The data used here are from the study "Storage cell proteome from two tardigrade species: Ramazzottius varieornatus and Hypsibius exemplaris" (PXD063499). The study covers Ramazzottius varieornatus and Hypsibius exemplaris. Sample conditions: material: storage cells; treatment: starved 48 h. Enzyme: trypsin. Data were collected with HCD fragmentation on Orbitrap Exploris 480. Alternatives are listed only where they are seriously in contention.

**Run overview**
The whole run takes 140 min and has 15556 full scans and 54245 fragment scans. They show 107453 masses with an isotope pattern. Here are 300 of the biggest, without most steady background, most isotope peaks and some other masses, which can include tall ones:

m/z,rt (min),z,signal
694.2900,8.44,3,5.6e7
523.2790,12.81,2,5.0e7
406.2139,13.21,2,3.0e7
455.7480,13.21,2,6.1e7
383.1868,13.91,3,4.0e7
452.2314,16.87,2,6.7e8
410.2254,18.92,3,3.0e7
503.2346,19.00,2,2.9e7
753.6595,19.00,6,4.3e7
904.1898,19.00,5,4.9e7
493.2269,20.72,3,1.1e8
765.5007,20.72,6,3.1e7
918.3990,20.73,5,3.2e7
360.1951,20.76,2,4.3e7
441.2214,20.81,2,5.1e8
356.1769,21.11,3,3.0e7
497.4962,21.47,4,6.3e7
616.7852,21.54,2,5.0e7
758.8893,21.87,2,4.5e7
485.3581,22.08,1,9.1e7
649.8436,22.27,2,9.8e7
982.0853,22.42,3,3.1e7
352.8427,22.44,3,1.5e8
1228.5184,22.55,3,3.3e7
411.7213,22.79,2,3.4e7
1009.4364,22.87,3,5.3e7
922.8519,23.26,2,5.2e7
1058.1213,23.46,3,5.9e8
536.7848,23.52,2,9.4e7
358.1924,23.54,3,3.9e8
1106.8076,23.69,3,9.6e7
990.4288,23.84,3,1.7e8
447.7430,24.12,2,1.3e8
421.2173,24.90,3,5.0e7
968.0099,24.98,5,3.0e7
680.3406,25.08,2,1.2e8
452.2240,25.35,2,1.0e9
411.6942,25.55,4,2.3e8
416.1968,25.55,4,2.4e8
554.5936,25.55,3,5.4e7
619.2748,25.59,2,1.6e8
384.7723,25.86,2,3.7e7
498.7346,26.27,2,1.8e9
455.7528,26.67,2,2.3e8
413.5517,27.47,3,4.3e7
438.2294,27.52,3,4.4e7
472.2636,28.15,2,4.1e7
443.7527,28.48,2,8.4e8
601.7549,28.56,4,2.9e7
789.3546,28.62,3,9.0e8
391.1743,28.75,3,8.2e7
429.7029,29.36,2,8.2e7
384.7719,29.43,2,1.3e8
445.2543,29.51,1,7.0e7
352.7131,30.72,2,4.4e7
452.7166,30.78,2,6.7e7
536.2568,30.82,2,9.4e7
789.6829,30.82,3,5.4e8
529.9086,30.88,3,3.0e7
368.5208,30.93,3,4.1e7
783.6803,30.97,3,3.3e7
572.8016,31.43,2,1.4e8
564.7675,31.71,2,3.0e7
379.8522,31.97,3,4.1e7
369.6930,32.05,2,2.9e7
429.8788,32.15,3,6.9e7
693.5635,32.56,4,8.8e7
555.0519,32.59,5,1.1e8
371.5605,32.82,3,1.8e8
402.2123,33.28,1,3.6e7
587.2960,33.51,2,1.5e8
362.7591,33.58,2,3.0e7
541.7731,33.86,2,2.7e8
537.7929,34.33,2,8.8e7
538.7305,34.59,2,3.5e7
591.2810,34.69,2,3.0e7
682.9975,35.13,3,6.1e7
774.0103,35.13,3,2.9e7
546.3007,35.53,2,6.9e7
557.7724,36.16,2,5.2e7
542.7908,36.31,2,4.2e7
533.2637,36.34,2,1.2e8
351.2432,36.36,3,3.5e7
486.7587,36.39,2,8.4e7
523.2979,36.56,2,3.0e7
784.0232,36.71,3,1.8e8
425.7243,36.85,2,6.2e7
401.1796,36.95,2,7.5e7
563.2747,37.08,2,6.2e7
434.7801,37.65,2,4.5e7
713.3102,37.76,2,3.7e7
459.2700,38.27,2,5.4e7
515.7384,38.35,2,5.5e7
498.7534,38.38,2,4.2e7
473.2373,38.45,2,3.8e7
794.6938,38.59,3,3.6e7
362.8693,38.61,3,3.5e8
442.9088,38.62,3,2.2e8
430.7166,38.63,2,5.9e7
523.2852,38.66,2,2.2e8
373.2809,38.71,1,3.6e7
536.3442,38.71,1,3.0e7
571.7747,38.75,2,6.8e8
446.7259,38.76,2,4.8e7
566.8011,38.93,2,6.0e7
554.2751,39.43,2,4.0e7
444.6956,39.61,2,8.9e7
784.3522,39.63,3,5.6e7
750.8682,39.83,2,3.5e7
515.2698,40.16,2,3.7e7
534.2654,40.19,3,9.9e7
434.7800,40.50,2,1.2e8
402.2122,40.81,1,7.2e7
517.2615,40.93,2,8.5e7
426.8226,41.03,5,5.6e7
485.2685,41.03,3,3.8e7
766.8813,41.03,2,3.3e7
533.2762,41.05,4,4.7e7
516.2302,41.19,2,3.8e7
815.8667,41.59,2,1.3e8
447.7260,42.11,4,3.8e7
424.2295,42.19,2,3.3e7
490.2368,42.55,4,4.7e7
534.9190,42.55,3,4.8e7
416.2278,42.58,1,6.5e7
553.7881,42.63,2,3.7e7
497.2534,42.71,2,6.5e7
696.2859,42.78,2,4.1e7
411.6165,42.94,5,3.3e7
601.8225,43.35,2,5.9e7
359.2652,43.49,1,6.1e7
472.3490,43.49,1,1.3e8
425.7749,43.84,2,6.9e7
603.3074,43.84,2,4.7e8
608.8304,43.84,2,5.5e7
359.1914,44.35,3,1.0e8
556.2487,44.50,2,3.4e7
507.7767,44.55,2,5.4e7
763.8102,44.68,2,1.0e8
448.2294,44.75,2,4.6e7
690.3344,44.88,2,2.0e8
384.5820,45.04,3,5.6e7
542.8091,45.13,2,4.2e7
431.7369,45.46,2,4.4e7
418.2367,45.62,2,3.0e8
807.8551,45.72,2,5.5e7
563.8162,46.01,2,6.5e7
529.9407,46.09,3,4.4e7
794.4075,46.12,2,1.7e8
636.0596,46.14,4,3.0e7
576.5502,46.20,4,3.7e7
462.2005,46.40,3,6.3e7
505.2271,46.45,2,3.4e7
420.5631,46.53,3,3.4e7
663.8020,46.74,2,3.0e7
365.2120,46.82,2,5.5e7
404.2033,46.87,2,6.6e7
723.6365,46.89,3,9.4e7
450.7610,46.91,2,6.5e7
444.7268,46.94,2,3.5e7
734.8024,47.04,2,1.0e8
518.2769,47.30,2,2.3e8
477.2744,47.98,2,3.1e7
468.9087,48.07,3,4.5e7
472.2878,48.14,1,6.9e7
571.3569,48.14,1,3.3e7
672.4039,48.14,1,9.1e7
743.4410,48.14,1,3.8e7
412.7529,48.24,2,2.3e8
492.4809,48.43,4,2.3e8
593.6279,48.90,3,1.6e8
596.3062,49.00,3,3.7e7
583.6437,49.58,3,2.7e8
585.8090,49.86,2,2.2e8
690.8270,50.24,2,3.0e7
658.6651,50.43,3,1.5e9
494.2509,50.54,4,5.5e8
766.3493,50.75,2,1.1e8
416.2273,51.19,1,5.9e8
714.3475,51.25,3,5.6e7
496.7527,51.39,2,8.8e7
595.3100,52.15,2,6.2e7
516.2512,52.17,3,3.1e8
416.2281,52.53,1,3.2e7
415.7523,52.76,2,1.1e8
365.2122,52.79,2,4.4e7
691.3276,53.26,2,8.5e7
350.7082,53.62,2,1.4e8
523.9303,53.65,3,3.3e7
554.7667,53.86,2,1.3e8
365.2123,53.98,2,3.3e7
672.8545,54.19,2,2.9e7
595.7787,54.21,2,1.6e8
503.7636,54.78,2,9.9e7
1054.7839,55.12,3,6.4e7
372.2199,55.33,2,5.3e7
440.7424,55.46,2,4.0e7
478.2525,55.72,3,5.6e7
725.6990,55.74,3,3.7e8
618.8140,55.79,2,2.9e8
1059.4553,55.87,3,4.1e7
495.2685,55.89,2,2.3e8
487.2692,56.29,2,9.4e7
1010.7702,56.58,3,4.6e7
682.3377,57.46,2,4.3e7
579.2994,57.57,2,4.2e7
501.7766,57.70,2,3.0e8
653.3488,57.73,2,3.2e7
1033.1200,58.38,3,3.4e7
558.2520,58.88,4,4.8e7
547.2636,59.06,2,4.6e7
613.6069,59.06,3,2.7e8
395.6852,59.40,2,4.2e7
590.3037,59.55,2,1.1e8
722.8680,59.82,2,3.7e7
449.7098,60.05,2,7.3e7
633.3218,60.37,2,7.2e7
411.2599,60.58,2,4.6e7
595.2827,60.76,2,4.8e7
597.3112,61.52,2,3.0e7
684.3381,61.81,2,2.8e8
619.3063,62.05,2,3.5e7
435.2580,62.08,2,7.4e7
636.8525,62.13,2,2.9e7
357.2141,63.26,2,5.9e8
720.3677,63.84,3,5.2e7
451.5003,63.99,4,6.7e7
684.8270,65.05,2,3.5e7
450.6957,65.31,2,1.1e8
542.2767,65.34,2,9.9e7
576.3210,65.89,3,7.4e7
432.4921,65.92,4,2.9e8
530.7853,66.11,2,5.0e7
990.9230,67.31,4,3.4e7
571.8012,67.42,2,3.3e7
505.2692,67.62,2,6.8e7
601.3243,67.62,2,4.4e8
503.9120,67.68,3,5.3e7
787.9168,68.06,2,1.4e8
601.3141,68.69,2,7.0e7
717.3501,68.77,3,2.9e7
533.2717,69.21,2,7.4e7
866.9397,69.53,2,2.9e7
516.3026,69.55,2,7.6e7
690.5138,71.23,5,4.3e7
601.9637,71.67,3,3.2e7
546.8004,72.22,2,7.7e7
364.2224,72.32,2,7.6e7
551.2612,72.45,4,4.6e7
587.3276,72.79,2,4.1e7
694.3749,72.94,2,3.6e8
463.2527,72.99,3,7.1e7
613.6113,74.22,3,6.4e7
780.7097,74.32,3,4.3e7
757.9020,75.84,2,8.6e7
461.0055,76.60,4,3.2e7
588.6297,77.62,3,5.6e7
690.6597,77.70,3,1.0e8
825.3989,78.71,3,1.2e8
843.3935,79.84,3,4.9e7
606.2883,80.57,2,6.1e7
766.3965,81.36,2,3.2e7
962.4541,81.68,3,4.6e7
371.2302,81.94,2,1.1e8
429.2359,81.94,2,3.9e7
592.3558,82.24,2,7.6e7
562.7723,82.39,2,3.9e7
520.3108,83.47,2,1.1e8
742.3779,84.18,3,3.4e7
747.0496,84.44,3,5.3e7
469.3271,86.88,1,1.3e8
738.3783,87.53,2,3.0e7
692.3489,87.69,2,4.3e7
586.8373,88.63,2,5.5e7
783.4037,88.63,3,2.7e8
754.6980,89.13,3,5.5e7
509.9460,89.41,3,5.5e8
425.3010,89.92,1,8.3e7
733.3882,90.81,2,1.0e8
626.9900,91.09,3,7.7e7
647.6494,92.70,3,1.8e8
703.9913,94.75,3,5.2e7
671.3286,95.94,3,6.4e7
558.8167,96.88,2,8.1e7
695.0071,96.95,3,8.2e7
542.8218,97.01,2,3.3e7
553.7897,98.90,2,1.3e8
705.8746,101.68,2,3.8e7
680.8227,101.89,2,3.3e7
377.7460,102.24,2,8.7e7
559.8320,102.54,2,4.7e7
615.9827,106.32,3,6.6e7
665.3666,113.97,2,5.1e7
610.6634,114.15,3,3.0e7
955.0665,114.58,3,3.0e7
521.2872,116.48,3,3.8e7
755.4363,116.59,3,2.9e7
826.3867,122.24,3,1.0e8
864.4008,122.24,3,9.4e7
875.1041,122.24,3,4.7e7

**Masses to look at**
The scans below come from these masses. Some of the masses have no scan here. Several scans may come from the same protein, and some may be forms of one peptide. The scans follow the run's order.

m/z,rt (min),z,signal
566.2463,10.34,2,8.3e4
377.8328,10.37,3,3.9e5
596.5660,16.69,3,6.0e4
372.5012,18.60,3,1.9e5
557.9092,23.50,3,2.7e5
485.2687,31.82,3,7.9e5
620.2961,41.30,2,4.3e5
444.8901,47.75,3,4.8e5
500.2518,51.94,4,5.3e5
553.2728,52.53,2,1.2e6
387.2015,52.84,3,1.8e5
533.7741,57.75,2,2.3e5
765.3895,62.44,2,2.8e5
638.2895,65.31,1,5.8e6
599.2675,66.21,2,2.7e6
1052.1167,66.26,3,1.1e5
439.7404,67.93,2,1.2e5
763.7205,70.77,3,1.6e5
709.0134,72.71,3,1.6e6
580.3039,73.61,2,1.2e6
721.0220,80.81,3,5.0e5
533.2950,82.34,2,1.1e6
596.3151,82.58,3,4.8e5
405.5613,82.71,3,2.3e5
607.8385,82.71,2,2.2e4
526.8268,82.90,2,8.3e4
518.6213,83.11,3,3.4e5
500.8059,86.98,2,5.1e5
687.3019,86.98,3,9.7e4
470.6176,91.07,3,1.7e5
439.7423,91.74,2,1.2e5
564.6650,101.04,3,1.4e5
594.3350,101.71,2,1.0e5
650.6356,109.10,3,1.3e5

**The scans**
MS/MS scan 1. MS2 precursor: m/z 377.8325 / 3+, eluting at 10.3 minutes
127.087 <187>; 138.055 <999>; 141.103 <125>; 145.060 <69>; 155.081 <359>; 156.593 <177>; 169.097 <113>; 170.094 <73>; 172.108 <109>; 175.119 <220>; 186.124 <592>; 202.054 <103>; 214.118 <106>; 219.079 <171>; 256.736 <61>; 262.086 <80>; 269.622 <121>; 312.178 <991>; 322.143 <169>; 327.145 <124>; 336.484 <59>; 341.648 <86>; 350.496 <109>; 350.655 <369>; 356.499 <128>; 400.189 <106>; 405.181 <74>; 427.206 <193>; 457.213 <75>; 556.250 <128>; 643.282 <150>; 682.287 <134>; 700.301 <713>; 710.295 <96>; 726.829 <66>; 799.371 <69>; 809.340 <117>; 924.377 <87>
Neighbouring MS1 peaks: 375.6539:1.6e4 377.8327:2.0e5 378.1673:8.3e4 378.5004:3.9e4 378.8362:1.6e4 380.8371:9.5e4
Fragment matches:
m/z 175.119: y1 +R
m/z 312.178: y2 +H
m/z 156.593: y2(2+)
m/z 427.206: y3 +D
m/z 556.250: y4 +E
m/z 643.282: y5 +S
m/z 322.143: y5(2+)
m/z 700.301: y6 +G
m/z 350.655: y6(2+)
m/z 799.371: y7 +V
m/z 400.189: y7(2+)
m/z 457.213: y8(2+) +N
m/z 219.079: b2 +AM[Oxidation]
m/z 269.622: y4-18(2+)
m/z 682.287: y6-18
m/z 341.648: y6-18(2+)
m/z 155.081: b2-64
m/z 356.499: parent-64(3+)
m/z 145.060: int. GS
m/z 186.124: int. NV-28
m/z 214.118: int. NV
m/z 262.086: int. M[Oxidation]N
Candidate: AM[Oxidation]NVGSEDHR - secure
From: Serpin domain-containing protein (RvY_04665-1, A0A1D1V2B4)

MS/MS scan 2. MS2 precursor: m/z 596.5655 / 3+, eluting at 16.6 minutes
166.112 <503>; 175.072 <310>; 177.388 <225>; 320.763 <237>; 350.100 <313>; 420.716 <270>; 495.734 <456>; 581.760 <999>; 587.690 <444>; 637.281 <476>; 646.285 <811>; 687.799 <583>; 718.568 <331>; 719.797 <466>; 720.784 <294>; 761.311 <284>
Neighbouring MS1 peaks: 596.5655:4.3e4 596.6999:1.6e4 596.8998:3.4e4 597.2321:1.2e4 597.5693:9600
Fragment matches:
m/z 166.112: y2(2+) +RR
m/z 495.734: y8(2+)
m/z 581.760: y10(2+) +GD
m/z 646.285: y11(2+) +E
m/z 719.797: y12(2+) +M[Oxidation]
m/z 350.100: b3 +SDM[Oxidation]
m/z 637.281: y11-18(2+)
m/z 687.799: y12-64(2+)
m/z 175.072: a2
Candidate: SDM[Oxidation]M[Oxidation]EGDEEGQTDRR - probable
From: Pentatricopeptide repeat-containing protein 2, mitochondrial (RvY_10965-1, A0A1D1VEL0)

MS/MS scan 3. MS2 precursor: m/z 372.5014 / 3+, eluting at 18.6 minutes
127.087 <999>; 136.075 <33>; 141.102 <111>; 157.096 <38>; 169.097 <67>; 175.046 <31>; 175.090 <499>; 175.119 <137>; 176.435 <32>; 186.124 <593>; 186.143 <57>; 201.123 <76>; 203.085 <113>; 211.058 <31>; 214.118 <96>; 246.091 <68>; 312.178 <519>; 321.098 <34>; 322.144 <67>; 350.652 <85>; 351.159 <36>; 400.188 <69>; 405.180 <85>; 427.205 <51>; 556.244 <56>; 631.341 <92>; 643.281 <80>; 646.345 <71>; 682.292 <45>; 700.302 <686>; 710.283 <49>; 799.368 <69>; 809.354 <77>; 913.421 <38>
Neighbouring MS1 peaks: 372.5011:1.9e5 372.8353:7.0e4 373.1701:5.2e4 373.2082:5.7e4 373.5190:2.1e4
Relative to scan 1, the neutral mass is about 15.99 Da lighter. The peaks in common include scan 1's y3, y4, y5, y5(2+), y6, y6(2+), y7 and y7(2+). Shifted by that mass: scan 1's b2 to 203.085.
Fragment matches:
m/z 175.119: y1 +R
m/z 312.178: y2 +H
m/z 427.205: y3 +D
m/z 556.244: y4 +E
m/z 643.281: y5 +S
m/z 322.144: y5(2+)
m/z 700.302: y6 +G
m/z 350.652: y6(2+)
m/z 799.368: y7 +V
m/z 400.188: y7(2+)
m/z 913.421: y8 +N
m/z 203.085: b2 +AM
m/z 682.292: y6-18
m/z 175.090: a2
m/z 157.096: int. VG
m/z 186.124: int. NV-28
m/z 214.118: int. NV
m/z 246.091: int. MN
Candidate: AMNVGSEDHR - secure
From: Serpin domain-containing protein (RvY_04665-1, A0A1D1V2B4)

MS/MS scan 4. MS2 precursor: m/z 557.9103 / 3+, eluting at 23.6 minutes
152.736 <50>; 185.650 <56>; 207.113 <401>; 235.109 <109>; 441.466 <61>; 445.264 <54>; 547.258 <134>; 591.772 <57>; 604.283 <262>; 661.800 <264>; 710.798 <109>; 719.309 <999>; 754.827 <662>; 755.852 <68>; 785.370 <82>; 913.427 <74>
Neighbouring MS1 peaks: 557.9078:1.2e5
Fragment matches:
m/z 445.264: y3 +NRR
m/z 547.258: y8(2+)
m/z 604.283: y9(2+) +N
m/z 661.800: y10(2+) +D
m/z 719.309: y11(2+) +D
m/z 754.827: y12(2+) +A
m/z 235.109: b2 +YA
m/z 785.370: y6-17
m/z 913.427: y7-17
m/z 710.798: y11-17(2+)
m/z 207.113: a2
Candidate: YADDNYQNQDNRR - secure
From: Pentatricopeptide repeat-containing protein 2, mitochondrial (RvY_10965-1, A0A1D1VEL0)

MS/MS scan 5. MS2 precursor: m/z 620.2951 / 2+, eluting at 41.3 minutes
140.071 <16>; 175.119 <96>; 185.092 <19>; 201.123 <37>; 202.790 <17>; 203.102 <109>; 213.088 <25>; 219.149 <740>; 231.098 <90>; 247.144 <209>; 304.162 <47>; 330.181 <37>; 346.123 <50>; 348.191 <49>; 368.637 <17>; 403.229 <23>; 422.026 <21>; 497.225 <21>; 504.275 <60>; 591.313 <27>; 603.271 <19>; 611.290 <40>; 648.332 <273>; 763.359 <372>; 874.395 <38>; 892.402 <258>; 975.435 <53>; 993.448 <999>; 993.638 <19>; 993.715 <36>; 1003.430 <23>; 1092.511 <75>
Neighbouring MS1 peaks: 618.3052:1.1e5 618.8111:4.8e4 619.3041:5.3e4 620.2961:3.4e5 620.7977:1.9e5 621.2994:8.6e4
Fragment matches:
m/z 175.119: y1 +R
m/z 304.162: y2 +E
m/z 403.229: y3 +V
m/z 504.275: y4 +T
m/z 591.313: y5 +S
m/z 648.332: y6 +G
m/z 763.359: y7 +D
m/z 892.402: y8 +E
m/z 993.448: y9 +T
m/z 497.225: y9(2+)
m/z 1092.511: y10 +V
m/z 247.144: b2 +FV
m/z 348.191: b3 +T
m/z 874.395: y8-18
m/z 975.435: y9-18
m/z 330.181: b3-18
m/z 219.149: a2
m/z 611.290: parent-18(2+)
m/z 201.123: int. VT
m/z 203.102: int. TE-28
m/z 213.088: int. TE-18
m/z 231.098: int. TE
m/z 346.123: int. TED
Candidate: FVTEDGSTVER - secure
From: Kynurenine 3-monooxygenase (RvY_13585-1, A0A1D1VNE8)

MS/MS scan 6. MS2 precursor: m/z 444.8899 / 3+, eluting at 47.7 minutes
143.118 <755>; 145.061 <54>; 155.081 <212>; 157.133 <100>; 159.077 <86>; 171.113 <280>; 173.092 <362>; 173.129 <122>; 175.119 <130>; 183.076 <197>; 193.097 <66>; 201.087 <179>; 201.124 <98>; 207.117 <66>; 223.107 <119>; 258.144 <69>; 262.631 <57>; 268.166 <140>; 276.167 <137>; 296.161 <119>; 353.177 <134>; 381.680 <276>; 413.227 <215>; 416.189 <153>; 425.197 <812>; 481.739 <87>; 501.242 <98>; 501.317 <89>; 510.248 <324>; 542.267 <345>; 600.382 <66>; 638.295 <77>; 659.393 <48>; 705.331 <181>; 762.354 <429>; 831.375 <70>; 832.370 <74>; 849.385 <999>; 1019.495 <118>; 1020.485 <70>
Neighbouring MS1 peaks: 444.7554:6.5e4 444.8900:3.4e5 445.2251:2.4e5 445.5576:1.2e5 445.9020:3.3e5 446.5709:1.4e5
Fragment matches:
m/z 175.119: y1 +R
m/z 276.167: y2 +T
m/z 413.227: y3 +H
m/z 207.117: y3(2+)
m/z 542.267: y4 +E
m/z 705.331: y5 +Y
m/z 762.354: y6 +G
m/z 381.680: y6(2+)
m/z 849.385: y7 +S
m/z 425.197: y7(2+)
m/z 481.739: y8(2+) +L
m/z 1019.495: y9 +G
m/z 510.248: y9(2+)
m/z 201.087: b2 +EA
m/z 262.631: y4-18(2+)
m/z 831.375: y7-18
m/z 416.189: y7-18(2+)
m/z 501.242: y9-18(2+)
m/z 183.076: b2-18
m/z 296.161: b3-18
m/z 173.092: a2
m/z 143.118: int. IG-28
m/z 145.061: int. SG
m/z 171.113: int. IG
m/z 173.129: int. LS-28
m/z 201.124: int. LS
m/z 258.144: int. GLS
Candidate: EAIGLSGYEHTR - secure
From: Pentatricopeptide repeat-containing protein 2, mitochondrial (RvY_10965-1, A0A1D1VEL0)

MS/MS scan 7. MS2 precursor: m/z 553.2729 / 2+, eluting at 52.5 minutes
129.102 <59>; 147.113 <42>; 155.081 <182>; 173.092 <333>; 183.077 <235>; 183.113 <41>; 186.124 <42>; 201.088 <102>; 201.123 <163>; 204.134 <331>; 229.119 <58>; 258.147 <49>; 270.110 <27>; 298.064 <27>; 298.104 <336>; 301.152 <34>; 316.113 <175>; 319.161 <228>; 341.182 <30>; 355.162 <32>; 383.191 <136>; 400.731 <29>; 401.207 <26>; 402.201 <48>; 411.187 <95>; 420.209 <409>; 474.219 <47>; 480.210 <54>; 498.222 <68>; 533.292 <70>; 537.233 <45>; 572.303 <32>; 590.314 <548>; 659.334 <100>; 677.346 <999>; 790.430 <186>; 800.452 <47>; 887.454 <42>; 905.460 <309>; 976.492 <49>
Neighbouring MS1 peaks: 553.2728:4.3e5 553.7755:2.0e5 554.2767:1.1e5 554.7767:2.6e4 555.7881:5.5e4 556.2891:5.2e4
Fragment matches:
m/z 147.113: y1 +K
m/z 204.134: y2 +G
m/z 319.161: y3 +D
m/z 420.209: y4 +T
m/z 533.292: y5 +I
m/z 590.314: y6 +G
m/z 677.346: y7 +S
m/z 790.430: y8 +L
m/z 905.460: y9 +D
m/z 976.492: y10 +A
m/z 201.088: b2 +EA
m/z 316.113: b3 +D
m/z 129.102: y1-18
m/z 186.124: y2-18
m/z 301.152: y3-18
m/z 402.201: y4-18
m/z 258.147: y5-18(2+)
m/z 572.303: y6-18
m/z 659.334: y7-18
m/z 887.454: y9-18
m/z 183.077: b2-18
m/z 298.104: b3-18
m/z 411.187: b4-18
m/z 498.222: b5-18
m/z 173.092: a2
m/z 183.113: int. LS-18
m/z 201.123: int. LS
m/z 229.119: int. DL
Candidate: EADLSGITDGK - secure
From: Serpin domain-containing protein (RvY_04665-1, A0A1D1V2B4)

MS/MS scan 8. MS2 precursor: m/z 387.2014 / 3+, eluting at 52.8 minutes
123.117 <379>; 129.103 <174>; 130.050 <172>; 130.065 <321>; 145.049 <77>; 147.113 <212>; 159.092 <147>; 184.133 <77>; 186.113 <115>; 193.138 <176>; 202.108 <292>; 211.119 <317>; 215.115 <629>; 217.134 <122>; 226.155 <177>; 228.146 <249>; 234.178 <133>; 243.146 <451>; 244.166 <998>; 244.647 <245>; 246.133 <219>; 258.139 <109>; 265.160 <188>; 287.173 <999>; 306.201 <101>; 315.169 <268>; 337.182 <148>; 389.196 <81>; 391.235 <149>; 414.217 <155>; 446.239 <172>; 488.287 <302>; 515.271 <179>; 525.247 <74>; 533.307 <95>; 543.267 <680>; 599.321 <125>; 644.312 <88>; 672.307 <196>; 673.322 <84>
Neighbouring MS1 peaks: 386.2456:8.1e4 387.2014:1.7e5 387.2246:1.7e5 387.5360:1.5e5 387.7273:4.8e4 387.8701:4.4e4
Fragment matches:
m/z 147.113: y1 +K
m/z 244.166: y2 +P
m/z 391.235: y3 +F
m/z 488.287: y4 +P
m/z 244.647: y4(2+)
m/z 228.146: b2 +AR
m/z 543.267: b4 +WE
m/z 672.307: b5 +E
m/z 129.103: y1-18
m/z 226.155: y2-18
m/z 599.321: y5-18
m/z 211.119: b2-17
m/z 515.271: a4
m/z 644.312: a5
m/z 159.092: W immonium
Candidate: ARWEEPFPK - secure
From: Serpin domain-containing protein (RvY_04665-1, A0A1D1V2B4)

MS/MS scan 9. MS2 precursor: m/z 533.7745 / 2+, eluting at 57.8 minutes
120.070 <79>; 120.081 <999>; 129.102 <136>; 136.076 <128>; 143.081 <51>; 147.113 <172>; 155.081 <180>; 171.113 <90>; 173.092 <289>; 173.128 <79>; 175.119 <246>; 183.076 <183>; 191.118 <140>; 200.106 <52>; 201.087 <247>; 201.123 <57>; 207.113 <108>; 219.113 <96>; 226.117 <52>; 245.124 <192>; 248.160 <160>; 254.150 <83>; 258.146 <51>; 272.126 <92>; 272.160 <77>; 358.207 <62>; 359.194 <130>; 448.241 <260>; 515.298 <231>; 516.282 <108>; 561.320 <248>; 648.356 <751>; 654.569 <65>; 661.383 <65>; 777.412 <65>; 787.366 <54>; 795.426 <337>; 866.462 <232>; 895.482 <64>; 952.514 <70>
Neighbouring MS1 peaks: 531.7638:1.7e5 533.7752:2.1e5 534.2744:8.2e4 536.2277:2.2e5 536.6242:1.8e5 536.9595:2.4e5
Fragment matches:
m/z 147.113: y1 +K
m/z 248.160: y2 +T
m/z 448.241: y4 +AE
m/z 561.320: y5 +L
m/z 648.356: y6 +S
m/z 795.426: y7 +F
m/z 866.462: y8 +A
m/z 201.087: b2 +EA
m/z 272.126: b3 +A
m/z 129.102: y1-18
m/z 359.194: y3-18
m/z 272.160: y5-18(2+)
m/z 777.412: y7-18
m/z 183.076: b2-18
m/z 173.092: a2
m/z 143.081: int. AA
m/z 173.128: int. SL-28
m/z 191.118: int. AF-28
m/z 201.123: int. SL
m/z 219.113: int. AF
m/z 120.081: F immonium
Candidate: EAAFSLAETK - secure
From: V-type proton ATPase subunit D (BV898_05577, A0A1W0WZB3, Hypsibius exemplaris)

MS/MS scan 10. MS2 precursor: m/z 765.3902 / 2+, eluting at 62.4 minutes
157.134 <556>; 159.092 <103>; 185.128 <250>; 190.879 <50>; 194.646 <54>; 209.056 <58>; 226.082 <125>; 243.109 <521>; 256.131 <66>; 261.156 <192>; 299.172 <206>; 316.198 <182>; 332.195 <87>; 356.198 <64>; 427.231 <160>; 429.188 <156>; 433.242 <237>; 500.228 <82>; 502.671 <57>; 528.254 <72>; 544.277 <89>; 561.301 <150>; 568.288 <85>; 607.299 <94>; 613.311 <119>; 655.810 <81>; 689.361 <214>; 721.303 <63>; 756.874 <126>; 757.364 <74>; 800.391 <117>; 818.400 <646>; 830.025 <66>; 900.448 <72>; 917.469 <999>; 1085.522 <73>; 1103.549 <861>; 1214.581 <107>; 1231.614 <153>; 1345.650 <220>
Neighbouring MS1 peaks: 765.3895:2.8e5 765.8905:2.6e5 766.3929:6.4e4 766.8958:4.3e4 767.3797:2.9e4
Fragment matches:
m/z 261.156: y2 +NK
m/z 332.195: y3 +A
m/z 433.242: y4 +T
m/z 561.301: y5 +Q
m/z 689.361: y6 +Q
m/z 818.400: y7 +E
m/z 917.469: y8 +V
m/z 1103.549: y9 +W
m/z 1231.614: y10 +Q
m/z 1345.650: y11 +N
m/z 185.128: b2 +AI
m/z 299.172: b3 +N
m/z 427.231: b4 +Q
m/z 613.311: b5 +W
m/z 544.277: y5-17
m/z 800.391: y7-18
m/z 900.448: y8-17
m/z 1214.581: y10-17
m/z 607.299: y10-18(2+)
m/z 157.134: a2
m/z 756.874: parent-17(2+)
m/z 243.109: int. NQ
m/z 429.188: int. NQW
m/z 528.254: int. NQWV
m/z 159.092: W immonium
Candidate: AINQWVEQQTANK - secure
From: Serpin domain-containing protein (RvY_04665-1, A0A1D1V2B4)

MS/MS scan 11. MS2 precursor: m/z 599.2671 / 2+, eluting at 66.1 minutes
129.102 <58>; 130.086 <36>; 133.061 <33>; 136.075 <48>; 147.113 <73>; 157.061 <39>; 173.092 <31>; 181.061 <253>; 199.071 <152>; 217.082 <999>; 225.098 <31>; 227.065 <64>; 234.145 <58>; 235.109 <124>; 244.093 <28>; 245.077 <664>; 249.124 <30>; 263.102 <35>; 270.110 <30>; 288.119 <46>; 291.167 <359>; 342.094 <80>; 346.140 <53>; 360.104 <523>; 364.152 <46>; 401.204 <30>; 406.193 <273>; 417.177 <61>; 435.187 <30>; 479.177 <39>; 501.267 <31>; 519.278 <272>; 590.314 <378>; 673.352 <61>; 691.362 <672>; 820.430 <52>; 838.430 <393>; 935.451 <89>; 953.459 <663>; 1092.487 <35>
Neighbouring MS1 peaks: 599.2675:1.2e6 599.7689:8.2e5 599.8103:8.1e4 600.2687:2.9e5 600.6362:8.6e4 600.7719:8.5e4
Fragment matches:
m/z 147.113: y1 +K
m/z 234.145: y2 +S
m/z 291.167: y3 +G
m/z 406.193: y4 +D
m/z 519.278: y5 +L
m/z 590.314: y6 +A
m/z 691.362: y7 +T
m/z 838.430: y8 +F
m/z 953.459: y9 +D
m/z 245.077: b2 +DE
m/z 360.104: b3 +D
m/z 129.102: y1-18
m/z 130.086: y1-17
m/z 501.267: y5-18
m/z 673.352: y7-18
m/z 935.451: y9-18
m/z 227.065: b2-18
m/z 342.094: b3-18
m/z 217.082: a2
m/z 173.092: int. TA
m/z 235.109: int. DF-28
m/z 249.124: int. FT
m/z 263.102: int. DF
m/z 346.140: int. DFT-18
m/z 364.152: int. DFT
m/z 401.204: int. TALD
m/z 435.187: int. DFTA
Candidate: DEDFTALDGSK - secure
From: Serpin domain-containing protein (RvY_04665-1, A0A1D1V2B4)

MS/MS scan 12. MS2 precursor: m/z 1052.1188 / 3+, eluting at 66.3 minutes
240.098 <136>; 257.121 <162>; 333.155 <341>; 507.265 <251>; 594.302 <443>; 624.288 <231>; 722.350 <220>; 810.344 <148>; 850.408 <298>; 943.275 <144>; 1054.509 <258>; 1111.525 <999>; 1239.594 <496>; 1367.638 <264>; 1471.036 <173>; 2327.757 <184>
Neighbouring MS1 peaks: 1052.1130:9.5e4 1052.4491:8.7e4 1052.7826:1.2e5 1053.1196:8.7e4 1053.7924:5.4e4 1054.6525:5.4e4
Fragment matches:
m/z 507.265: y4
m/z 594.302: y5 +S
m/z 722.350: y6 +Q
m/z 850.408: y7 +Q
m/z 1054.509: y9 +GF
m/z 1111.525: y10 +G
m/z 1239.594: y11 +Q
m/z 1367.638: y12 +Q
m/z 333.155: b3 +FGQ
m/z 624.288: b6 +AGY
m/z 257.121: int. QQ
Candidate: FGQAGYGQGSSDDM[Oxidation]GGQQQQGGFQQSGFQR - probable
From: Pentatricopeptide repeat-containing protein 2, mitochondrial (RvY_10965-1, A0A1D1VEL0)

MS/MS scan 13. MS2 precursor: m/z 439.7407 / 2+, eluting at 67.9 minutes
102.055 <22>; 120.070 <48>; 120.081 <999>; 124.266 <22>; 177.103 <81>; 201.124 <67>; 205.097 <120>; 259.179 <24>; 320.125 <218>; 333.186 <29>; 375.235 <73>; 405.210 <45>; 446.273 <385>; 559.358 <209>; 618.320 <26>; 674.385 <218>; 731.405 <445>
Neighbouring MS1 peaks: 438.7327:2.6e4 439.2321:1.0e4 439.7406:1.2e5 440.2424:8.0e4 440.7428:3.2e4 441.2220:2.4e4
Fragment matches:
m/z 446.273: y3 +WIK
m/z 559.358: y4 +I
m/z 674.385: y5 +D
m/z 205.097: b2 +GF
m/z 320.125: b3 +D
m/z 177.103: a2
m/z 120.081: F immonium
Candidate: GFDIWIK - favoured
From: Uncharacterized protein (RvY_03180-1, A0A1D1UU80), if the peptide is right

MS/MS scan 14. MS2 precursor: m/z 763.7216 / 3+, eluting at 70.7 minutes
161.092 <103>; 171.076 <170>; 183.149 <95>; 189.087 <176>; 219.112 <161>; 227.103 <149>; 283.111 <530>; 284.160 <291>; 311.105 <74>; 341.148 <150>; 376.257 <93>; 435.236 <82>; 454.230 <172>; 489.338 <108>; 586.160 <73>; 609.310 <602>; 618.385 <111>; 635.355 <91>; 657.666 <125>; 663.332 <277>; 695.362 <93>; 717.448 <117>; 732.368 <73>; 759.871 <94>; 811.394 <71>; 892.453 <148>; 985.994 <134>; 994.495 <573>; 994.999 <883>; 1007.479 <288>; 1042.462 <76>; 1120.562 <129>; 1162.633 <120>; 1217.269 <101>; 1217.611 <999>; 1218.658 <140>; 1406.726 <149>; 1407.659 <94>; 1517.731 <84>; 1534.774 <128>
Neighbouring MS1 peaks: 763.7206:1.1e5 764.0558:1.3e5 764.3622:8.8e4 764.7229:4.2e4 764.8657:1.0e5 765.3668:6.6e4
Fragment matches:
m/z 376.257: y3 +TKK
m/z 489.338: y4 +I
m/z 618.385: y5 +E
m/z 717.448: y6 +V
m/z 1162.633: y10
m/z 1406.726: y12 +DE
m/z 1534.774: y13 +Q
m/z 994.495: y17(2+)
m/z 663.332: y17(3+)
m/z 189.087: b2 +ST
m/z 1517.731: y13-17
m/z 985.994: y17-17(2+)
m/z 171.076: b2-18
m/z 284.160: b3-18
m/z 161.092: a2
m/z 341.148: int. PEN
m/z 454.230: int. LPEN
m/z 994.999: y17(2+) iso1
Candidate: STLPENIQDETDQTVEITKK - probable
From: Uncharacterized protein (RvY_03180-1, A0A1D1UU80)

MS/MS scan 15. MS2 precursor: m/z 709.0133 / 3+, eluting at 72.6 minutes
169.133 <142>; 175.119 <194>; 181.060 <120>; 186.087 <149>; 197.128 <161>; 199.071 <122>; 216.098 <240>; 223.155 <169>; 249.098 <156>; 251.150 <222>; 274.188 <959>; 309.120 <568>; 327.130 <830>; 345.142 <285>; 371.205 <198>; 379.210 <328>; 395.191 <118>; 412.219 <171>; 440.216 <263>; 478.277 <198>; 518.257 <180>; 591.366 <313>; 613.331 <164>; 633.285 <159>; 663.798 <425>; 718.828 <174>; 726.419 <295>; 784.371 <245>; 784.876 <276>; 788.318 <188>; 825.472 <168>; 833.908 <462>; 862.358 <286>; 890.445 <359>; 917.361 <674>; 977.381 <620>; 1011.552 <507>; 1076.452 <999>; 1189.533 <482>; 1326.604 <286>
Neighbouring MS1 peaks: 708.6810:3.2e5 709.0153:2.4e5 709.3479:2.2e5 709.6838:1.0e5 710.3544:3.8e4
Fragment matches:
m/z 175.119: y1 +R
m/z 274.188: y2 +V
m/z 518.257: y4 +ED
m/z 633.285: y5 +D
m/z 862.358: y7 +ND
m/z 977.381: y8 +D
m/z 1076.452: y9 +V
m/z 1189.533: y10 +I
m/z 1326.604: y11 +H
m/z 663.798: y11(2+)
m/z 784.371: y13(2+) +LQ
m/z 833.908: y14(2+) +V
m/z 890.445: y15(2+) +I
m/z 345.142: b3 +ESQ
m/z 371.205: y3-18
m/z 718.828: y12-18(2+)
m/z 199.071: b2-18
m/z 327.130: b3-18
m/z 440.216: b4-18
m/z 216.098: int. SQ
m/z 223.155: int. HI-28
m/z 251.150: int. HI
m/z 379.210: int. LQH
m/z 478.277: int. VLQH
m/z 784.876: y13(2+) iso1
Candidate: ESQIVLQHIVDNDDEDVR picked at isotope +1 - secure
From: Uncharacterized protein (RvY_03180-1, A0A1D1UU80)

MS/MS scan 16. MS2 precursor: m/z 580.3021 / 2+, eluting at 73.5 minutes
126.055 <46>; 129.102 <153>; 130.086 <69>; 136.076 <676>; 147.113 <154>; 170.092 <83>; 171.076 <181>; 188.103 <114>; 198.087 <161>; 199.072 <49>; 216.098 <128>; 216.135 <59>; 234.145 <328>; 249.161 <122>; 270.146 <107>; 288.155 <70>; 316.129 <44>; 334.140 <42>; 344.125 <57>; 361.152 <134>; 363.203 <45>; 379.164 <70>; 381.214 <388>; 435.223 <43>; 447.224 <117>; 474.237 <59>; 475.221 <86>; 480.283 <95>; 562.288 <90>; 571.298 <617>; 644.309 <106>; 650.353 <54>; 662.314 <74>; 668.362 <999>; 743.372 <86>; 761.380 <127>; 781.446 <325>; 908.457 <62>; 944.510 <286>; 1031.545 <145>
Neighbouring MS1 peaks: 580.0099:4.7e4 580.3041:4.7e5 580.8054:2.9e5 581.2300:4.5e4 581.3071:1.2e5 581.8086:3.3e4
Fragment matches:
m/z 147.113: y1 +K
m/z 234.145: y2 +S
m/z 381.214: y3 +F
m/z 480.283: y4 +V
m/z 668.362: y6 +ST
m/z 781.446: y7 +I
m/z 944.510: y8 +Y
m/z 1031.545: y9 +S
m/z 216.098: b2 +QS
m/z 379.164: b3 +Y
m/z 129.102: y1-18
m/z 130.086: y1-17
m/z 216.135: y2-18
m/z 363.203: y3-18
m/z 650.353: y6-18
m/z 198.087: b2-18
m/z 199.072: b2-17
m/z 361.152: b3-18
m/z 474.237: b4-18
m/z 475.221: b4-17
m/z 662.314: b6-18
m/z 761.380: b7-18
m/z 908.457: b8-18
m/z 188.103: a2
m/z 571.298: parent-18(2+)
m/z 270.146: int. STV-18
m/z 288.155: int. STV
m/z 435.223: int. STVF
m/z 136.076: Y immonium
Candidate: QSYISTVFSK - secure
From: Serpin domain-containing protein (RvY_04665-1, A0A1D1V2B4)

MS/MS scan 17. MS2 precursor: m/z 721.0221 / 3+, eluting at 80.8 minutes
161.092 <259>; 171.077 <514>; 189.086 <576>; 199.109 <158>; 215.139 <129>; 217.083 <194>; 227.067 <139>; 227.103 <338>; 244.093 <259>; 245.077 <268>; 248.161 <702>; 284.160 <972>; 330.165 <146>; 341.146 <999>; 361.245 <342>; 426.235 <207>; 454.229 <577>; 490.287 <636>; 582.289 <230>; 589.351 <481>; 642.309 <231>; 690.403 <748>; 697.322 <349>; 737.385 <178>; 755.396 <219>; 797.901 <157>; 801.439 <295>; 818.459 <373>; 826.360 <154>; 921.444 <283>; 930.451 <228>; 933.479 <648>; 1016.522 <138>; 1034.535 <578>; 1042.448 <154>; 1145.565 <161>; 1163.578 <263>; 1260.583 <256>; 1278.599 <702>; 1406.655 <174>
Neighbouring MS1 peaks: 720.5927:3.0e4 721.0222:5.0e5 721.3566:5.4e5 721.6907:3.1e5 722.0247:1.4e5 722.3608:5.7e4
Compared with scan 14, this peptide measures about 128.10 Da lighter. Shared peaks include scan 14's b2. Moved by the same mass: scan 14's y3 to 248.161 (y2 here), y4 to 361.245 (y3 here), y5 to 490.287 (y4 here), y6 to 589.351 (y5 here), y10 to 1034.535 (y9 here).
Fragment matches:
m/z 248.161: y2 +TK
m/z 361.245: y3 +I
m/z 490.287: y4 +E
m/z 589.351: y5 +V
m/z 690.403: y6 +T
m/z 818.459: y7 +Q
m/z 933.479: y8 +D
m/z 1034.535: y9 +T
m/z 1163.578: y10 +E
m/z 582.289: y10(2+)
m/z 1278.599: y11 +D
m/z 1406.655: y12 +Q
m/z 930.451: y16(2+)
m/z 189.086: b2 +ST
m/z 642.309: b6
m/z 755.396: b7 +I
m/z 801.439: y7-17
m/z 1016.522: y9-18
m/z 1145.565: y10-18
m/z 1260.583: y11-18
m/z 921.444: y16-18(2+)
m/z 171.077: b2-18
m/z 284.160: b3-18
m/z 737.385: b7-18
m/z 161.092: a2
m/z 199.109: int. PE-28
m/z 215.139: int. TL
m/z 217.083: int. TD
m/z 227.067: int. DE-18
m/z 227.103: int. PE
m/z 244.093: int. EN
m/z 245.077: int. DE
m/z 330.165: int. TVE
m/z 341.146: int. PEN
m/z 454.229: int. LPEN
Candidate: STLPENIQDETDQTVEITK - secure
From: Uncharacterized protein (RvY_03180-1, A0A1D1UU80)

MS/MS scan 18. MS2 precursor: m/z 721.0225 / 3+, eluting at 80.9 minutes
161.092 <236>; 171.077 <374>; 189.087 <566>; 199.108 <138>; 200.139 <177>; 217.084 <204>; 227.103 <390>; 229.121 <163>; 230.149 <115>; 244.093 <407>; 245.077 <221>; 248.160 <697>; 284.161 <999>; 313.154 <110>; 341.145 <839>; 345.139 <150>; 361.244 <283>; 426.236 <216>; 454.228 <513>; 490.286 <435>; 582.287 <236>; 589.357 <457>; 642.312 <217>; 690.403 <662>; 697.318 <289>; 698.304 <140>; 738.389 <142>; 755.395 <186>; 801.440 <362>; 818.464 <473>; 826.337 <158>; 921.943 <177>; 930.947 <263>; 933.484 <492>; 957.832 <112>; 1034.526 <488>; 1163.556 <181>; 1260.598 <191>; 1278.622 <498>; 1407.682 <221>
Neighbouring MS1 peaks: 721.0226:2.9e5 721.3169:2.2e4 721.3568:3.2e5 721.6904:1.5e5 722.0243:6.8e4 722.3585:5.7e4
Same precursor as scan 17 and at about the same time. Shared peaks include that scan's y5, y6, y7, y8, y9, y10, y10(2+) and y11.
Fragment matches:
m/z 248.160: y2 +TK
m/z 361.244: y3 +I
m/z 490.286: y4 +E
m/z 589.357: y5 +V
m/z 690.403: y6 +T
m/z 818.464: y7 +Q
m/z 933.484: y8 +D
m/z 1034.526: y9 +T
m/z 1163.556: y10 +E
m/z 582.287: y10(2+)
m/z 1278.622: y11 +D
m/z 189.087: b2 +ST
m/z 642.312: b6
m/z 755.395: b7 +I
m/z 230.149: y2-18
m/z 801.440: y7-17
m/z 1260.598: y11-18
m/z 921.943: y16-17(2+)
m/z 171.077: b2-18
m/z 284.161: b3-18
m/z 161.092: a2
m/z 199.108: int. PE-28
m/z 227.103: int. PE
m/z 244.093: int. EN
m/z 245.077: int. DE
m/z 341.145: int. PEN
m/z 345.139: int. TDQ
m/z 454.228: int. LPEN
m/z 697.318: int. PENIQD
Candidate: STLPENIQDETDQTVEITK - secure
From: Uncharacterized protein (RvY_03180-1, A0A1D1UU80)

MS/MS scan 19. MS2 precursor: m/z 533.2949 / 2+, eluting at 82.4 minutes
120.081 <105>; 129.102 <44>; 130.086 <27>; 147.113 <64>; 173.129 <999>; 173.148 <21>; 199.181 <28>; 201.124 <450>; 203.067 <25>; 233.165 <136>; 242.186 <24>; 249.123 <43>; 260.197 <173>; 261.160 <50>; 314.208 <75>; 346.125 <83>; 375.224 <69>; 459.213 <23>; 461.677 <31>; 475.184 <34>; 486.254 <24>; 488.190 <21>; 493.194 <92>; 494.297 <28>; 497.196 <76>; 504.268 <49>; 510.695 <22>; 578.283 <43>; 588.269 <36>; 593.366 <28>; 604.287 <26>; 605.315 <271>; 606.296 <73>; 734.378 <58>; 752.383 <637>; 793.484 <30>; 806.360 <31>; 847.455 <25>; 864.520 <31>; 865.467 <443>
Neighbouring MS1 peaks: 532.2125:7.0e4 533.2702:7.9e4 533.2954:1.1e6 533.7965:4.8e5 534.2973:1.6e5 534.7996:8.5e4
Fragment matches:
m/z 147.113: y1 +K
m/z 260.197: y2 +L
m/z 375.224: y3 +D
m/z 504.268: y4 +E
m/z 605.315: y5 +T
m/z 752.383: y6 +F
m/z 865.467: y7 +I
m/z 201.124: b2 +SL
m/z 314.208: b3 +I
m/z 129.102: y1-18
m/z 130.086: y1-17
m/z 242.186: y2-18
m/z 486.254: y4-18
m/z 734.378: y6-18
m/z 847.455: y7-18
m/z 173.129: a2
m/z 233.165: int. IF-28
m/z 249.123: int. FT
m/z 261.160: int. IF
m/z 346.125: int. TED
m/z 493.194: int. FTED
m/z 120.081: F immonium
Candidate: SLIFTEDLK - secure
From: Pentatricopeptide repeat-containing protein 2, mitochondrial (RvY_10965-1, A0A1D1VEL0)

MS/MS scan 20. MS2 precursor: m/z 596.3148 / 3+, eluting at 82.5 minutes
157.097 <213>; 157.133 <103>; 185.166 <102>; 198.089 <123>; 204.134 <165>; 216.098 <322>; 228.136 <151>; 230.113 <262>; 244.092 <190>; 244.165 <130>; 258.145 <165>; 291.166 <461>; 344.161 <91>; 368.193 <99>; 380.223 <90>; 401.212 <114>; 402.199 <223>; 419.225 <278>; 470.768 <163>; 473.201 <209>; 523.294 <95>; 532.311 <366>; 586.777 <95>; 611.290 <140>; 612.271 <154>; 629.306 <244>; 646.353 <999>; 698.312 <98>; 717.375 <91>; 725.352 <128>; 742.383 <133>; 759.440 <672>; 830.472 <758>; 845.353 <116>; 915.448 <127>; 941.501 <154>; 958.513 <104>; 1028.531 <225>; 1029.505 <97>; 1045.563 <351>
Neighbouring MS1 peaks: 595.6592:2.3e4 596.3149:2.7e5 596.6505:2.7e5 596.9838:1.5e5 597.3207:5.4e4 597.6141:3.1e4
Fragment matches:
m/z 204.134: y2 +GK
m/z 291.166: y3 +S
m/z 419.225: y4 +Q
m/z 532.311: y5 +L
m/z 646.353: y6 +N
m/z 759.440: y7 +L
m/z 380.223: y7(2+)
m/z 830.472: y8 +A
m/z 1045.563: y10 +SQ
m/z 523.294: y10(2+)
m/z 157.097: b2 +GV
m/z 258.145: b3 +T
m/z 742.383: b7
m/z 401.212: y4-18
m/z 402.199: y4-17
m/z 941.501: y9-17
m/z 470.768: y9-18(2+)
m/z 1028.531: y10-17
m/z 368.193: b4-18
m/z 612.271: b6-17
m/z 725.352: b7-17
m/z 198.089: int. SQ-18
m/z 216.098: int. SQ
m/z 228.136: int. LN
m/z 230.113: int. TQ
m/z 244.092: int. NE
m/z 473.201: int. TQNE
Candidate: GVTQNEISQALNLQSGK - secure
From: Serpin domain-containing protein (RvY_04665-1, A0A1D1V2B4)

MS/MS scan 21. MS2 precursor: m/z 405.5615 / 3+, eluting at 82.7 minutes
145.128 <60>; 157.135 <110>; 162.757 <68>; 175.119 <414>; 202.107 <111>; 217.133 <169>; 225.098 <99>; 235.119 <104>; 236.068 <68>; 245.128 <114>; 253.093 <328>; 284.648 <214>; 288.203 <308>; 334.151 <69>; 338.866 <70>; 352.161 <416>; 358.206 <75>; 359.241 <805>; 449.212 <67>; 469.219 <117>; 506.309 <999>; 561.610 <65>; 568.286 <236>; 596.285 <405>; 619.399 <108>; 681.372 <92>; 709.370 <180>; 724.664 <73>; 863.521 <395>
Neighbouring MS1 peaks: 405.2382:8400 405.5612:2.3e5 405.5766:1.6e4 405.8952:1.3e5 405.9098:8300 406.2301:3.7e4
Fragment matches:
m/z 175.119: y1 +R
m/z 288.203: y2 +I
m/z 359.241: y3 +A
m/z 506.309: y4 +F
m/z 619.399: y5 +L
m/z 863.521: y7 +PF
m/z 352.161: b3 +VDH
m/z 449.212: b4 +P
m/z 596.285: b5 +F
m/z 709.370: b6 +L
m/z 334.151: b3-18
m/z 568.286: a5
m/z 681.372: a6
m/z 217.133: int. PF-28
m/z 225.098: int. DH-28
m/z 235.119: int. HP
m/z 245.128: int. PF
m/z 253.093: int. DH
Candidate: VDHPFLFAIR - secure
From: Serpin domain-containing protein (RvY_04665-1, A0A1D1V2B4)

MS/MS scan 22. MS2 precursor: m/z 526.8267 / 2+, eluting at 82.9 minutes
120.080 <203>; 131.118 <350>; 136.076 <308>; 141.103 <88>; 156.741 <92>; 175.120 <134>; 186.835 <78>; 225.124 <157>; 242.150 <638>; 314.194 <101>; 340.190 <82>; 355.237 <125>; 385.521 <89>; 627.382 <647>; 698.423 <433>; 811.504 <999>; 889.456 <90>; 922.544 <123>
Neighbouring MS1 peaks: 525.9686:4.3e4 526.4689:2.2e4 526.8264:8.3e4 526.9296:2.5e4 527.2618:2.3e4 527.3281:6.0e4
Fragment matches:
m/z 175.120: y1 +R
m/z 627.382: y5
m/z 314.194: y5(2+)
m/z 698.423: y6 +A
m/z 811.504: y7 +L
m/z 242.150: b2 +LQ
m/z 355.237: b3 +L
m/z 922.544: y8-17
m/z 225.124: b2-17
m/z 340.190: int. PIE
Candidate: LQLAPIELR - secure
From: Protein FAM114A2 (RvY_09659-1, A0A1D1VCI5)

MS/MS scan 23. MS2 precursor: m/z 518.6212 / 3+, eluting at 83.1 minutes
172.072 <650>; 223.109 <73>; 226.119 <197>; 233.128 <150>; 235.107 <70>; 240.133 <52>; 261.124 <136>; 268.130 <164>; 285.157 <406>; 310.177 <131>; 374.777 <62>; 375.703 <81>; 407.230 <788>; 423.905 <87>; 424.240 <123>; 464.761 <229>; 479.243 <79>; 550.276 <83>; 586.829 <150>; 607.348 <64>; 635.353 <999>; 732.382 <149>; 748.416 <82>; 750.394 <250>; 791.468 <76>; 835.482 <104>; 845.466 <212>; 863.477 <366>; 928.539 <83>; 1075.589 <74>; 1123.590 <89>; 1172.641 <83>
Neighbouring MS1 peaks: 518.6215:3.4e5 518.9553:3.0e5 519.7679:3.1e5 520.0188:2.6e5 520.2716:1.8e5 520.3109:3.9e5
Fragment matches:
m/z 310.177: y2 +YK
m/z 407.230: y3 +P
m/z 607.348: y5 +SI
m/z 791.468: y7 +AL
m/z 928.539: y8 +H
m/z 464.761: y8(2+)
m/z 1075.589: y9 +F
m/z 1172.641: y10 +P
m/z 586.829: y10(2+)
m/z 635.353: y11(2+) +P
m/z 423.905: y11(3+)
m/z 172.072: b2 +NG
m/z 285.157: b3 +L
m/z 268.130: b3-17
m/z 233.128: int. PY-28
m/z 261.124: int. PY
m/z 479.243: int. PPFH
m/z 550.276: int. PPFHA
m/z 424.240: y11(3+) iso1
Candidate: NGLPPFHALSIPYK - secure
From: Serpin domain-containing protein (RvY_04665-1, A0A1D1V2B4)

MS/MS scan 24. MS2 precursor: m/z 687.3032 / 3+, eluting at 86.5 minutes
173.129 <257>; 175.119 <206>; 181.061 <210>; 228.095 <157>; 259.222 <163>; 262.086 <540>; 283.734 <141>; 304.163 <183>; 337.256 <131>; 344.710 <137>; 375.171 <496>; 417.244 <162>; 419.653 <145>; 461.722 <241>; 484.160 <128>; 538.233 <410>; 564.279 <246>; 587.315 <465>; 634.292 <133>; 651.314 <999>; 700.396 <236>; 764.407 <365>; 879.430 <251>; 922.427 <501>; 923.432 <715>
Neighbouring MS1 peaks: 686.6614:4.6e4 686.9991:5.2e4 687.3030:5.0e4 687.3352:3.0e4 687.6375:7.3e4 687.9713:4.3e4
Fragment matches:
m/z 175.119: y1 +R
m/z 304.163: y2 +E
m/z 417.244: y3 +I
m/z 564.279: y4 +M[Oxidation]
m/z 764.407: y6 +LS
m/z 879.430: y7 +D
m/z 262.086: b2 +NM[Oxidation]
m/z 375.171: b3 +L
m/z 538.233: b4 +Y
m/z 651.314: b5 +L
m/z 587.315: y5-64
m/z 700.396: y6-64
m/z 634.292: b5-17
Candidate: NM[Oxidation]LYLADDDNDLSM[Oxidation]IER - secure
From: Pentatricopeptide repeat-containing protein 2, mitochondrial (RvY_10965-1, A0A1D1VEL0)

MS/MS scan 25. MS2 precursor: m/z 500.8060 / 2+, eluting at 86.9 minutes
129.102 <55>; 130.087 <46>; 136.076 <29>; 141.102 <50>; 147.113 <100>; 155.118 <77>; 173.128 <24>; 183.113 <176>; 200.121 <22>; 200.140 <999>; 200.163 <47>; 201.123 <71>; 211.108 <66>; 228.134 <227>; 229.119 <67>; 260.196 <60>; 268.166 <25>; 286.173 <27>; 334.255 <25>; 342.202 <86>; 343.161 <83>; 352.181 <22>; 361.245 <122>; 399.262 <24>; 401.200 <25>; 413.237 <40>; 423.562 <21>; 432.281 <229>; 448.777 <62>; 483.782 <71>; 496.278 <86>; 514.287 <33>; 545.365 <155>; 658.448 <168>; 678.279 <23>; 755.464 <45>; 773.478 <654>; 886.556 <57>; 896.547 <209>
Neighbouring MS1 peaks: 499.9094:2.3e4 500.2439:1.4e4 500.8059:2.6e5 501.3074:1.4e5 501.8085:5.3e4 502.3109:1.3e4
Fragment matches:
m/z 147.113: y1 +K
m/z 260.196: y2 +L
m/z 361.245: y3 +T
m/z 432.281: y4 +A
m/z 545.365: y5 +I
m/z 658.448: y6 +L
m/z 773.478: y7 +D
m/z 886.556: y8 +L
m/z 228.134: b2 +NL
m/z 343.161: b3 +D
m/z 129.102: y1-18
m/z 130.087: y1-17
m/z 755.464: y7-18
m/z 211.108: b2-17
m/z 200.140: a2
m/z 201.123: int. LD-28
m/z 229.119: int. LD
m/z 342.202: int. LDL
m/z 399.262: int. LIAT
m/z 413.237: int. DLIA
Candidate: NLDLIATLK - secure
From: Serpin domain-containing protein (RvY_04665-1, A0A1D1V2B4)

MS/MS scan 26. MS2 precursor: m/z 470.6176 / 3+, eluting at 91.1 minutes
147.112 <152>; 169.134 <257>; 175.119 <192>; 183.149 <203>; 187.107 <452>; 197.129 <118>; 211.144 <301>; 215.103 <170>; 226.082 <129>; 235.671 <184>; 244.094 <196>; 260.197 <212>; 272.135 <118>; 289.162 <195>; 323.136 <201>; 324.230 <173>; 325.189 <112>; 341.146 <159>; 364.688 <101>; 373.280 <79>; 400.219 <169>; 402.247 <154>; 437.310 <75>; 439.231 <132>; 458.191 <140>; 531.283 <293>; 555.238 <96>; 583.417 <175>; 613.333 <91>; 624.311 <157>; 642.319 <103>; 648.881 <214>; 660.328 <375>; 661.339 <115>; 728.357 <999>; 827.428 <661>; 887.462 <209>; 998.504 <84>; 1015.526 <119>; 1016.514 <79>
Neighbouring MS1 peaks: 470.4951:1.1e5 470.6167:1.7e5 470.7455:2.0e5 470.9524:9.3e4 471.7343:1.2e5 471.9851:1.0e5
Fragment matches:
m/z 147.112: y1 +K
m/z 260.197: y2 +L
m/z 373.280: y3 +L
m/z 235.671: y4(2+) +P
m/z 583.417: y5 +L
m/z 648.881: y11(2+)
m/z 613.333: b5
m/z 728.357: b6 +D
m/z 827.428: b7 +V
m/z 324.230: int. LPL
m/z 437.310: int. LPLL
Candidate: LDRVEDVLPLLK - secure
From: Pentatricopeptide repeat-containing protein 2, mitochondrial (RvY_10965-1, A0A1D1VEL0)

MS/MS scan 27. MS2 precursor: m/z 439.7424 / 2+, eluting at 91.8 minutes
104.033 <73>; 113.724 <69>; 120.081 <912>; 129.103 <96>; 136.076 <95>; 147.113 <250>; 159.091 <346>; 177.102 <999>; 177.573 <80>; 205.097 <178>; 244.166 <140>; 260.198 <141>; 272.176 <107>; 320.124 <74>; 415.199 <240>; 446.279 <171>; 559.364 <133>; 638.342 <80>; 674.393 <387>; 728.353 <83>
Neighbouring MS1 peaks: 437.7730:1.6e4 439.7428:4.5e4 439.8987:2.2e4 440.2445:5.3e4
Fragment matches:
m/z 147.113: y1 +K
m/z 260.198: y2 +I
m/z 446.279: y3 +W
m/z 559.364: y4 +I
m/z 674.393: y5 +D
m/z 205.097: b2 +GF
m/z 320.124: b3 +D
m/z 129.103: y1-18
m/z 415.199: b4-18
m/z 177.102: a2
m/z 120.081: F immonium
m/z 159.091: W immonium
Candidate: GFDIWIK - secure
From: Uncharacterized protein (RvY_03180-1, A0A1D1UU80)

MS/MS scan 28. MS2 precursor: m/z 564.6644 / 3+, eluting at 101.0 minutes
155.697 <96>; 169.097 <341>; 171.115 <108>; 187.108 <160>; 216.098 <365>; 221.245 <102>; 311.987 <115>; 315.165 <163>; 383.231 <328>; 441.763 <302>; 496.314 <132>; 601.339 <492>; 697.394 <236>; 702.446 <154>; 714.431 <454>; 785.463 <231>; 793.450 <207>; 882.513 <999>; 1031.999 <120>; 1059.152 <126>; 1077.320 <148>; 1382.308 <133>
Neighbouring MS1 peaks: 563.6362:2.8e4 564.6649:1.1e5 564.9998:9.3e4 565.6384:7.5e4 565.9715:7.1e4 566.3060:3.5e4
Fragment matches:
m/z 601.339: y5
m/z 714.431: y6 +L
m/z 785.463: y7 +A
m/z 882.513: y8 +P
m/z 441.763: y8(2+)
m/z 216.098: b2 +TN
m/z 315.165: b3 +V
m/z 697.394: b7
m/z 793.450: b8-17
m/z 169.097: int. PA
m/z 171.115: int. LG
m/z 383.231: int. PTLA
m/z 496.314: int. PTLAI
Candidate: TNVPTLAIPALGLQQR - probable
From: EGF-like domain-containing protein (RvY_15294-1, A0A1D1VZ52)

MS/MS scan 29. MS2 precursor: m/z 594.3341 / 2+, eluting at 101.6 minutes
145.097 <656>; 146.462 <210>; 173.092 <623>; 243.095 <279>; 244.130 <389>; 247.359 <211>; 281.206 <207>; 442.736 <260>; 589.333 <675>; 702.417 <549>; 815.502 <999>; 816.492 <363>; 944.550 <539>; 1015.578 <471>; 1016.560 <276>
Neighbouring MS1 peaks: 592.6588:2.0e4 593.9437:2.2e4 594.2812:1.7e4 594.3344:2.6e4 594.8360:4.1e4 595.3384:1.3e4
Fragment matches:
m/z 589.333: y5
m/z 702.417: y6 +I
m/z 815.502: y7 +L
m/z 944.550: y8 +E
m/z 1015.578: y9 +A
m/z 173.092: b2 +TA
m/z 244.130: b3 +A
m/z 145.097: a2
Candidate: TAAELIEALTR - secure
From: Putative alpha-L-fucosidase (RvY_13067-1, A0A1D1VNJ2)

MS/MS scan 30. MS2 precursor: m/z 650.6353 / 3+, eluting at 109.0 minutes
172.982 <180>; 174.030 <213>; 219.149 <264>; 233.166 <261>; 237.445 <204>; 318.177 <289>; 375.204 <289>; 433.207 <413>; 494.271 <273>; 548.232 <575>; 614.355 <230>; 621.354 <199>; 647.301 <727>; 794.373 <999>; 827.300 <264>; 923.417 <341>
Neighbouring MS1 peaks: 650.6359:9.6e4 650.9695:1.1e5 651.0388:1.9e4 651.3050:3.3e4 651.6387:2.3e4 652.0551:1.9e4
Fragment matches:
m/z 318.177: y3 +NGK
m/z 433.207: y4 +D
m/z 548.232: y5 +D
m/z 647.301: y6 +V
m/z 794.373: y7 +F
m/z 923.417: y8 +E
m/z 375.204: b3 +FLN
m/z 233.166: a2
Candidate: FLNFVENYEFVDDNGK - probable
From: Uncharacterized protein (RvY_03180-1, A0A1D1UU80)

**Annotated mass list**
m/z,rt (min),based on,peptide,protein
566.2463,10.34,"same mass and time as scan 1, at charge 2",AM[Oxidation]NVGSEDHR,Serpin domain-containing protein (A0A1D1V2B4)
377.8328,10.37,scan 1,AM[Oxidation]NVGSEDHR,Serpin domain-containing protein (A0A1D1V2B4)
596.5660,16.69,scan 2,SDM[Oxidation]M[Oxidation]EGDEEGQTDRR,"Pentatricopeptide repeat-containing protein 2, mitochondrial (A0A1D1VEL0)"
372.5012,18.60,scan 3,AMNVGSEDHR,Serpin domain-containing protein (A0A1D1V2B4)
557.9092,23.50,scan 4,YADDNYQNQDNRR,"Pentatricopeptide repeat-containing protein 2, mitochondrial (A0A1D1VEL0)"
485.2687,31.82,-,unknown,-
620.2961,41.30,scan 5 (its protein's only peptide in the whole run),FVTEDGSTVER,Kynurenine 3-monooxygenase (A0A1D1VNE8) (rests on one peptide)
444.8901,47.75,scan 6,EAIGLSGYEHTR,"Pentatricopeptide repeat-containing protein 2, mitochondrial (A0A1D1VEL0)"
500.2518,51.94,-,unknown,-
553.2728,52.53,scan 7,EADLSGITDGK,Serpin domain-containing protein (A0A1D1V2B4)
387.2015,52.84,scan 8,ARWEEPFPK,Serpin domain-containing protein (A0A1D1V2B4)
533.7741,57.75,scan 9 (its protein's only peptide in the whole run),EAAFSLAETK,V-type proton ATPase subunit D (A0A1W0WZB3) (rests on one peptide)
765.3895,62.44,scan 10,AINQWVEQQTANK,Serpin domain-containing protein (A0A1D1V2B4)
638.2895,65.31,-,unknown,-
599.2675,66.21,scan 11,DEDFTALDGSK,Serpin domain-containing protein (A0A1D1V2B4)
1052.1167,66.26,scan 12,FGQAGYGQGSSDDM[Oxidation]GGQQQQGGFQQSGFQR,"Pentatricopeptide repeat-containing protein 2, mitochondrial (A0A1D1VEL0)"
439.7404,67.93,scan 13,GFDIWIK (uncertain),"Uncharacterized protein (A0A1D1UU80), if the peptide is right"
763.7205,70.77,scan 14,STLPENIQDETDQTVEITKK,Uncharacterized protein (A0A1D1UU80)
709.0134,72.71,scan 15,ESQIVLQHIVDNDDEDVR picked at isotope +1,Uncharacterized protein (A0A1D1UU80)
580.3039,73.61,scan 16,QSYISTVFSK,Serpin domain-containing protein (A0A1D1V2B4)
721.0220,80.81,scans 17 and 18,STLPENIQDETDQTVEITK,Uncharacterized protein (A0A1D1UU80)
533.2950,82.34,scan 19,SLIFTEDLK,"Pentatricopeptide repeat-containing protein 2, mitochondrial (A0A1D1VEL0)"
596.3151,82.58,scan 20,GVTQNEISQALNLQSGK,Serpin domain-containing protein (A0A1D1V2B4)
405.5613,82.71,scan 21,VDHPFLFAIR,Serpin domain-containing protein (A0A1D1V2B4)
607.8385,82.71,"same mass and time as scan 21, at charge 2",VDHPFLFAIR,Serpin domain-containing protein (A0A1D1V2B4)
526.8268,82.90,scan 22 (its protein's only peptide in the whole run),LQLAPIELR,Protein FAM114A2 (A0A1D1VCI5) (rests on one peptide)
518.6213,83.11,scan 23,NGLPPFHALSIPYK,Serpin domain-containing protein (A0A1D1V2B4)
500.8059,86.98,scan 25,NLDLIATLK,Serpin domain-containing protein (A0A1D1V2B4)
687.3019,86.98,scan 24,NM[Oxidation]LYLADDDNDLSM[Oxidation]IER,"Pentatricopeptide repeat-containing protein 2, mitochondrial (A0A1D1VEL0)"
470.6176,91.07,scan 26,LDRVEDVLPLLK,"Pentatricopeptide repeat-containing protein 2, mitochondrial (A0A1D1VEL0)"
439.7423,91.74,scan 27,GFDIWIK,Uncharacterized protein (A0A1D1UU80)
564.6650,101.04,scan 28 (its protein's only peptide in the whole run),TNVPTLAIPALGLQQR,EGF-like domain-containing protein (A0A1D1VZ52) (rests on one peptide)
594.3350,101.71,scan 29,TAAELIEALTR,Putative alpha-L-fucosidase (A0A1D1VNJ2)
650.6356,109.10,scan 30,FLNFVENYEFVDDNGK,Uncharacterized protein (A0A1D1UU80)

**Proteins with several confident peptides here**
- Scans 1, 3, 7, 8, 10, 11, 16, 20, 21, 23 and 25: 10 peptides of Serpin domain-containing protein (RvY_04665-1, A0A1D1V2B4). These scans cover residues 56-72, 113-122, 142-154, 180-188, 193-203, 227-240, 271-280, 294-302, 313-323 and 371-380 of its 396 residues.
- Scans 2, 4, 6, 12, 19, 24 and 26: 7 peptides of Pentatricopeptide repeat-containing protein 2, mitochondrial (RvY_10965-1, A0A1D1VEL0). These scans cover residues 48-59, 87-112, 285-296, 385-414, 425-437 and 456-470 of its 543 residues.
- Scans 14, 15, 17, 18, 27 and 30: 5 peptides of Uncharacterized protein (RvY_03180-1, A0A1D1UU80). These scans cover residues 293-299, 433-450 and 461-496 of its 695 residues. Scan 13 may belong here too.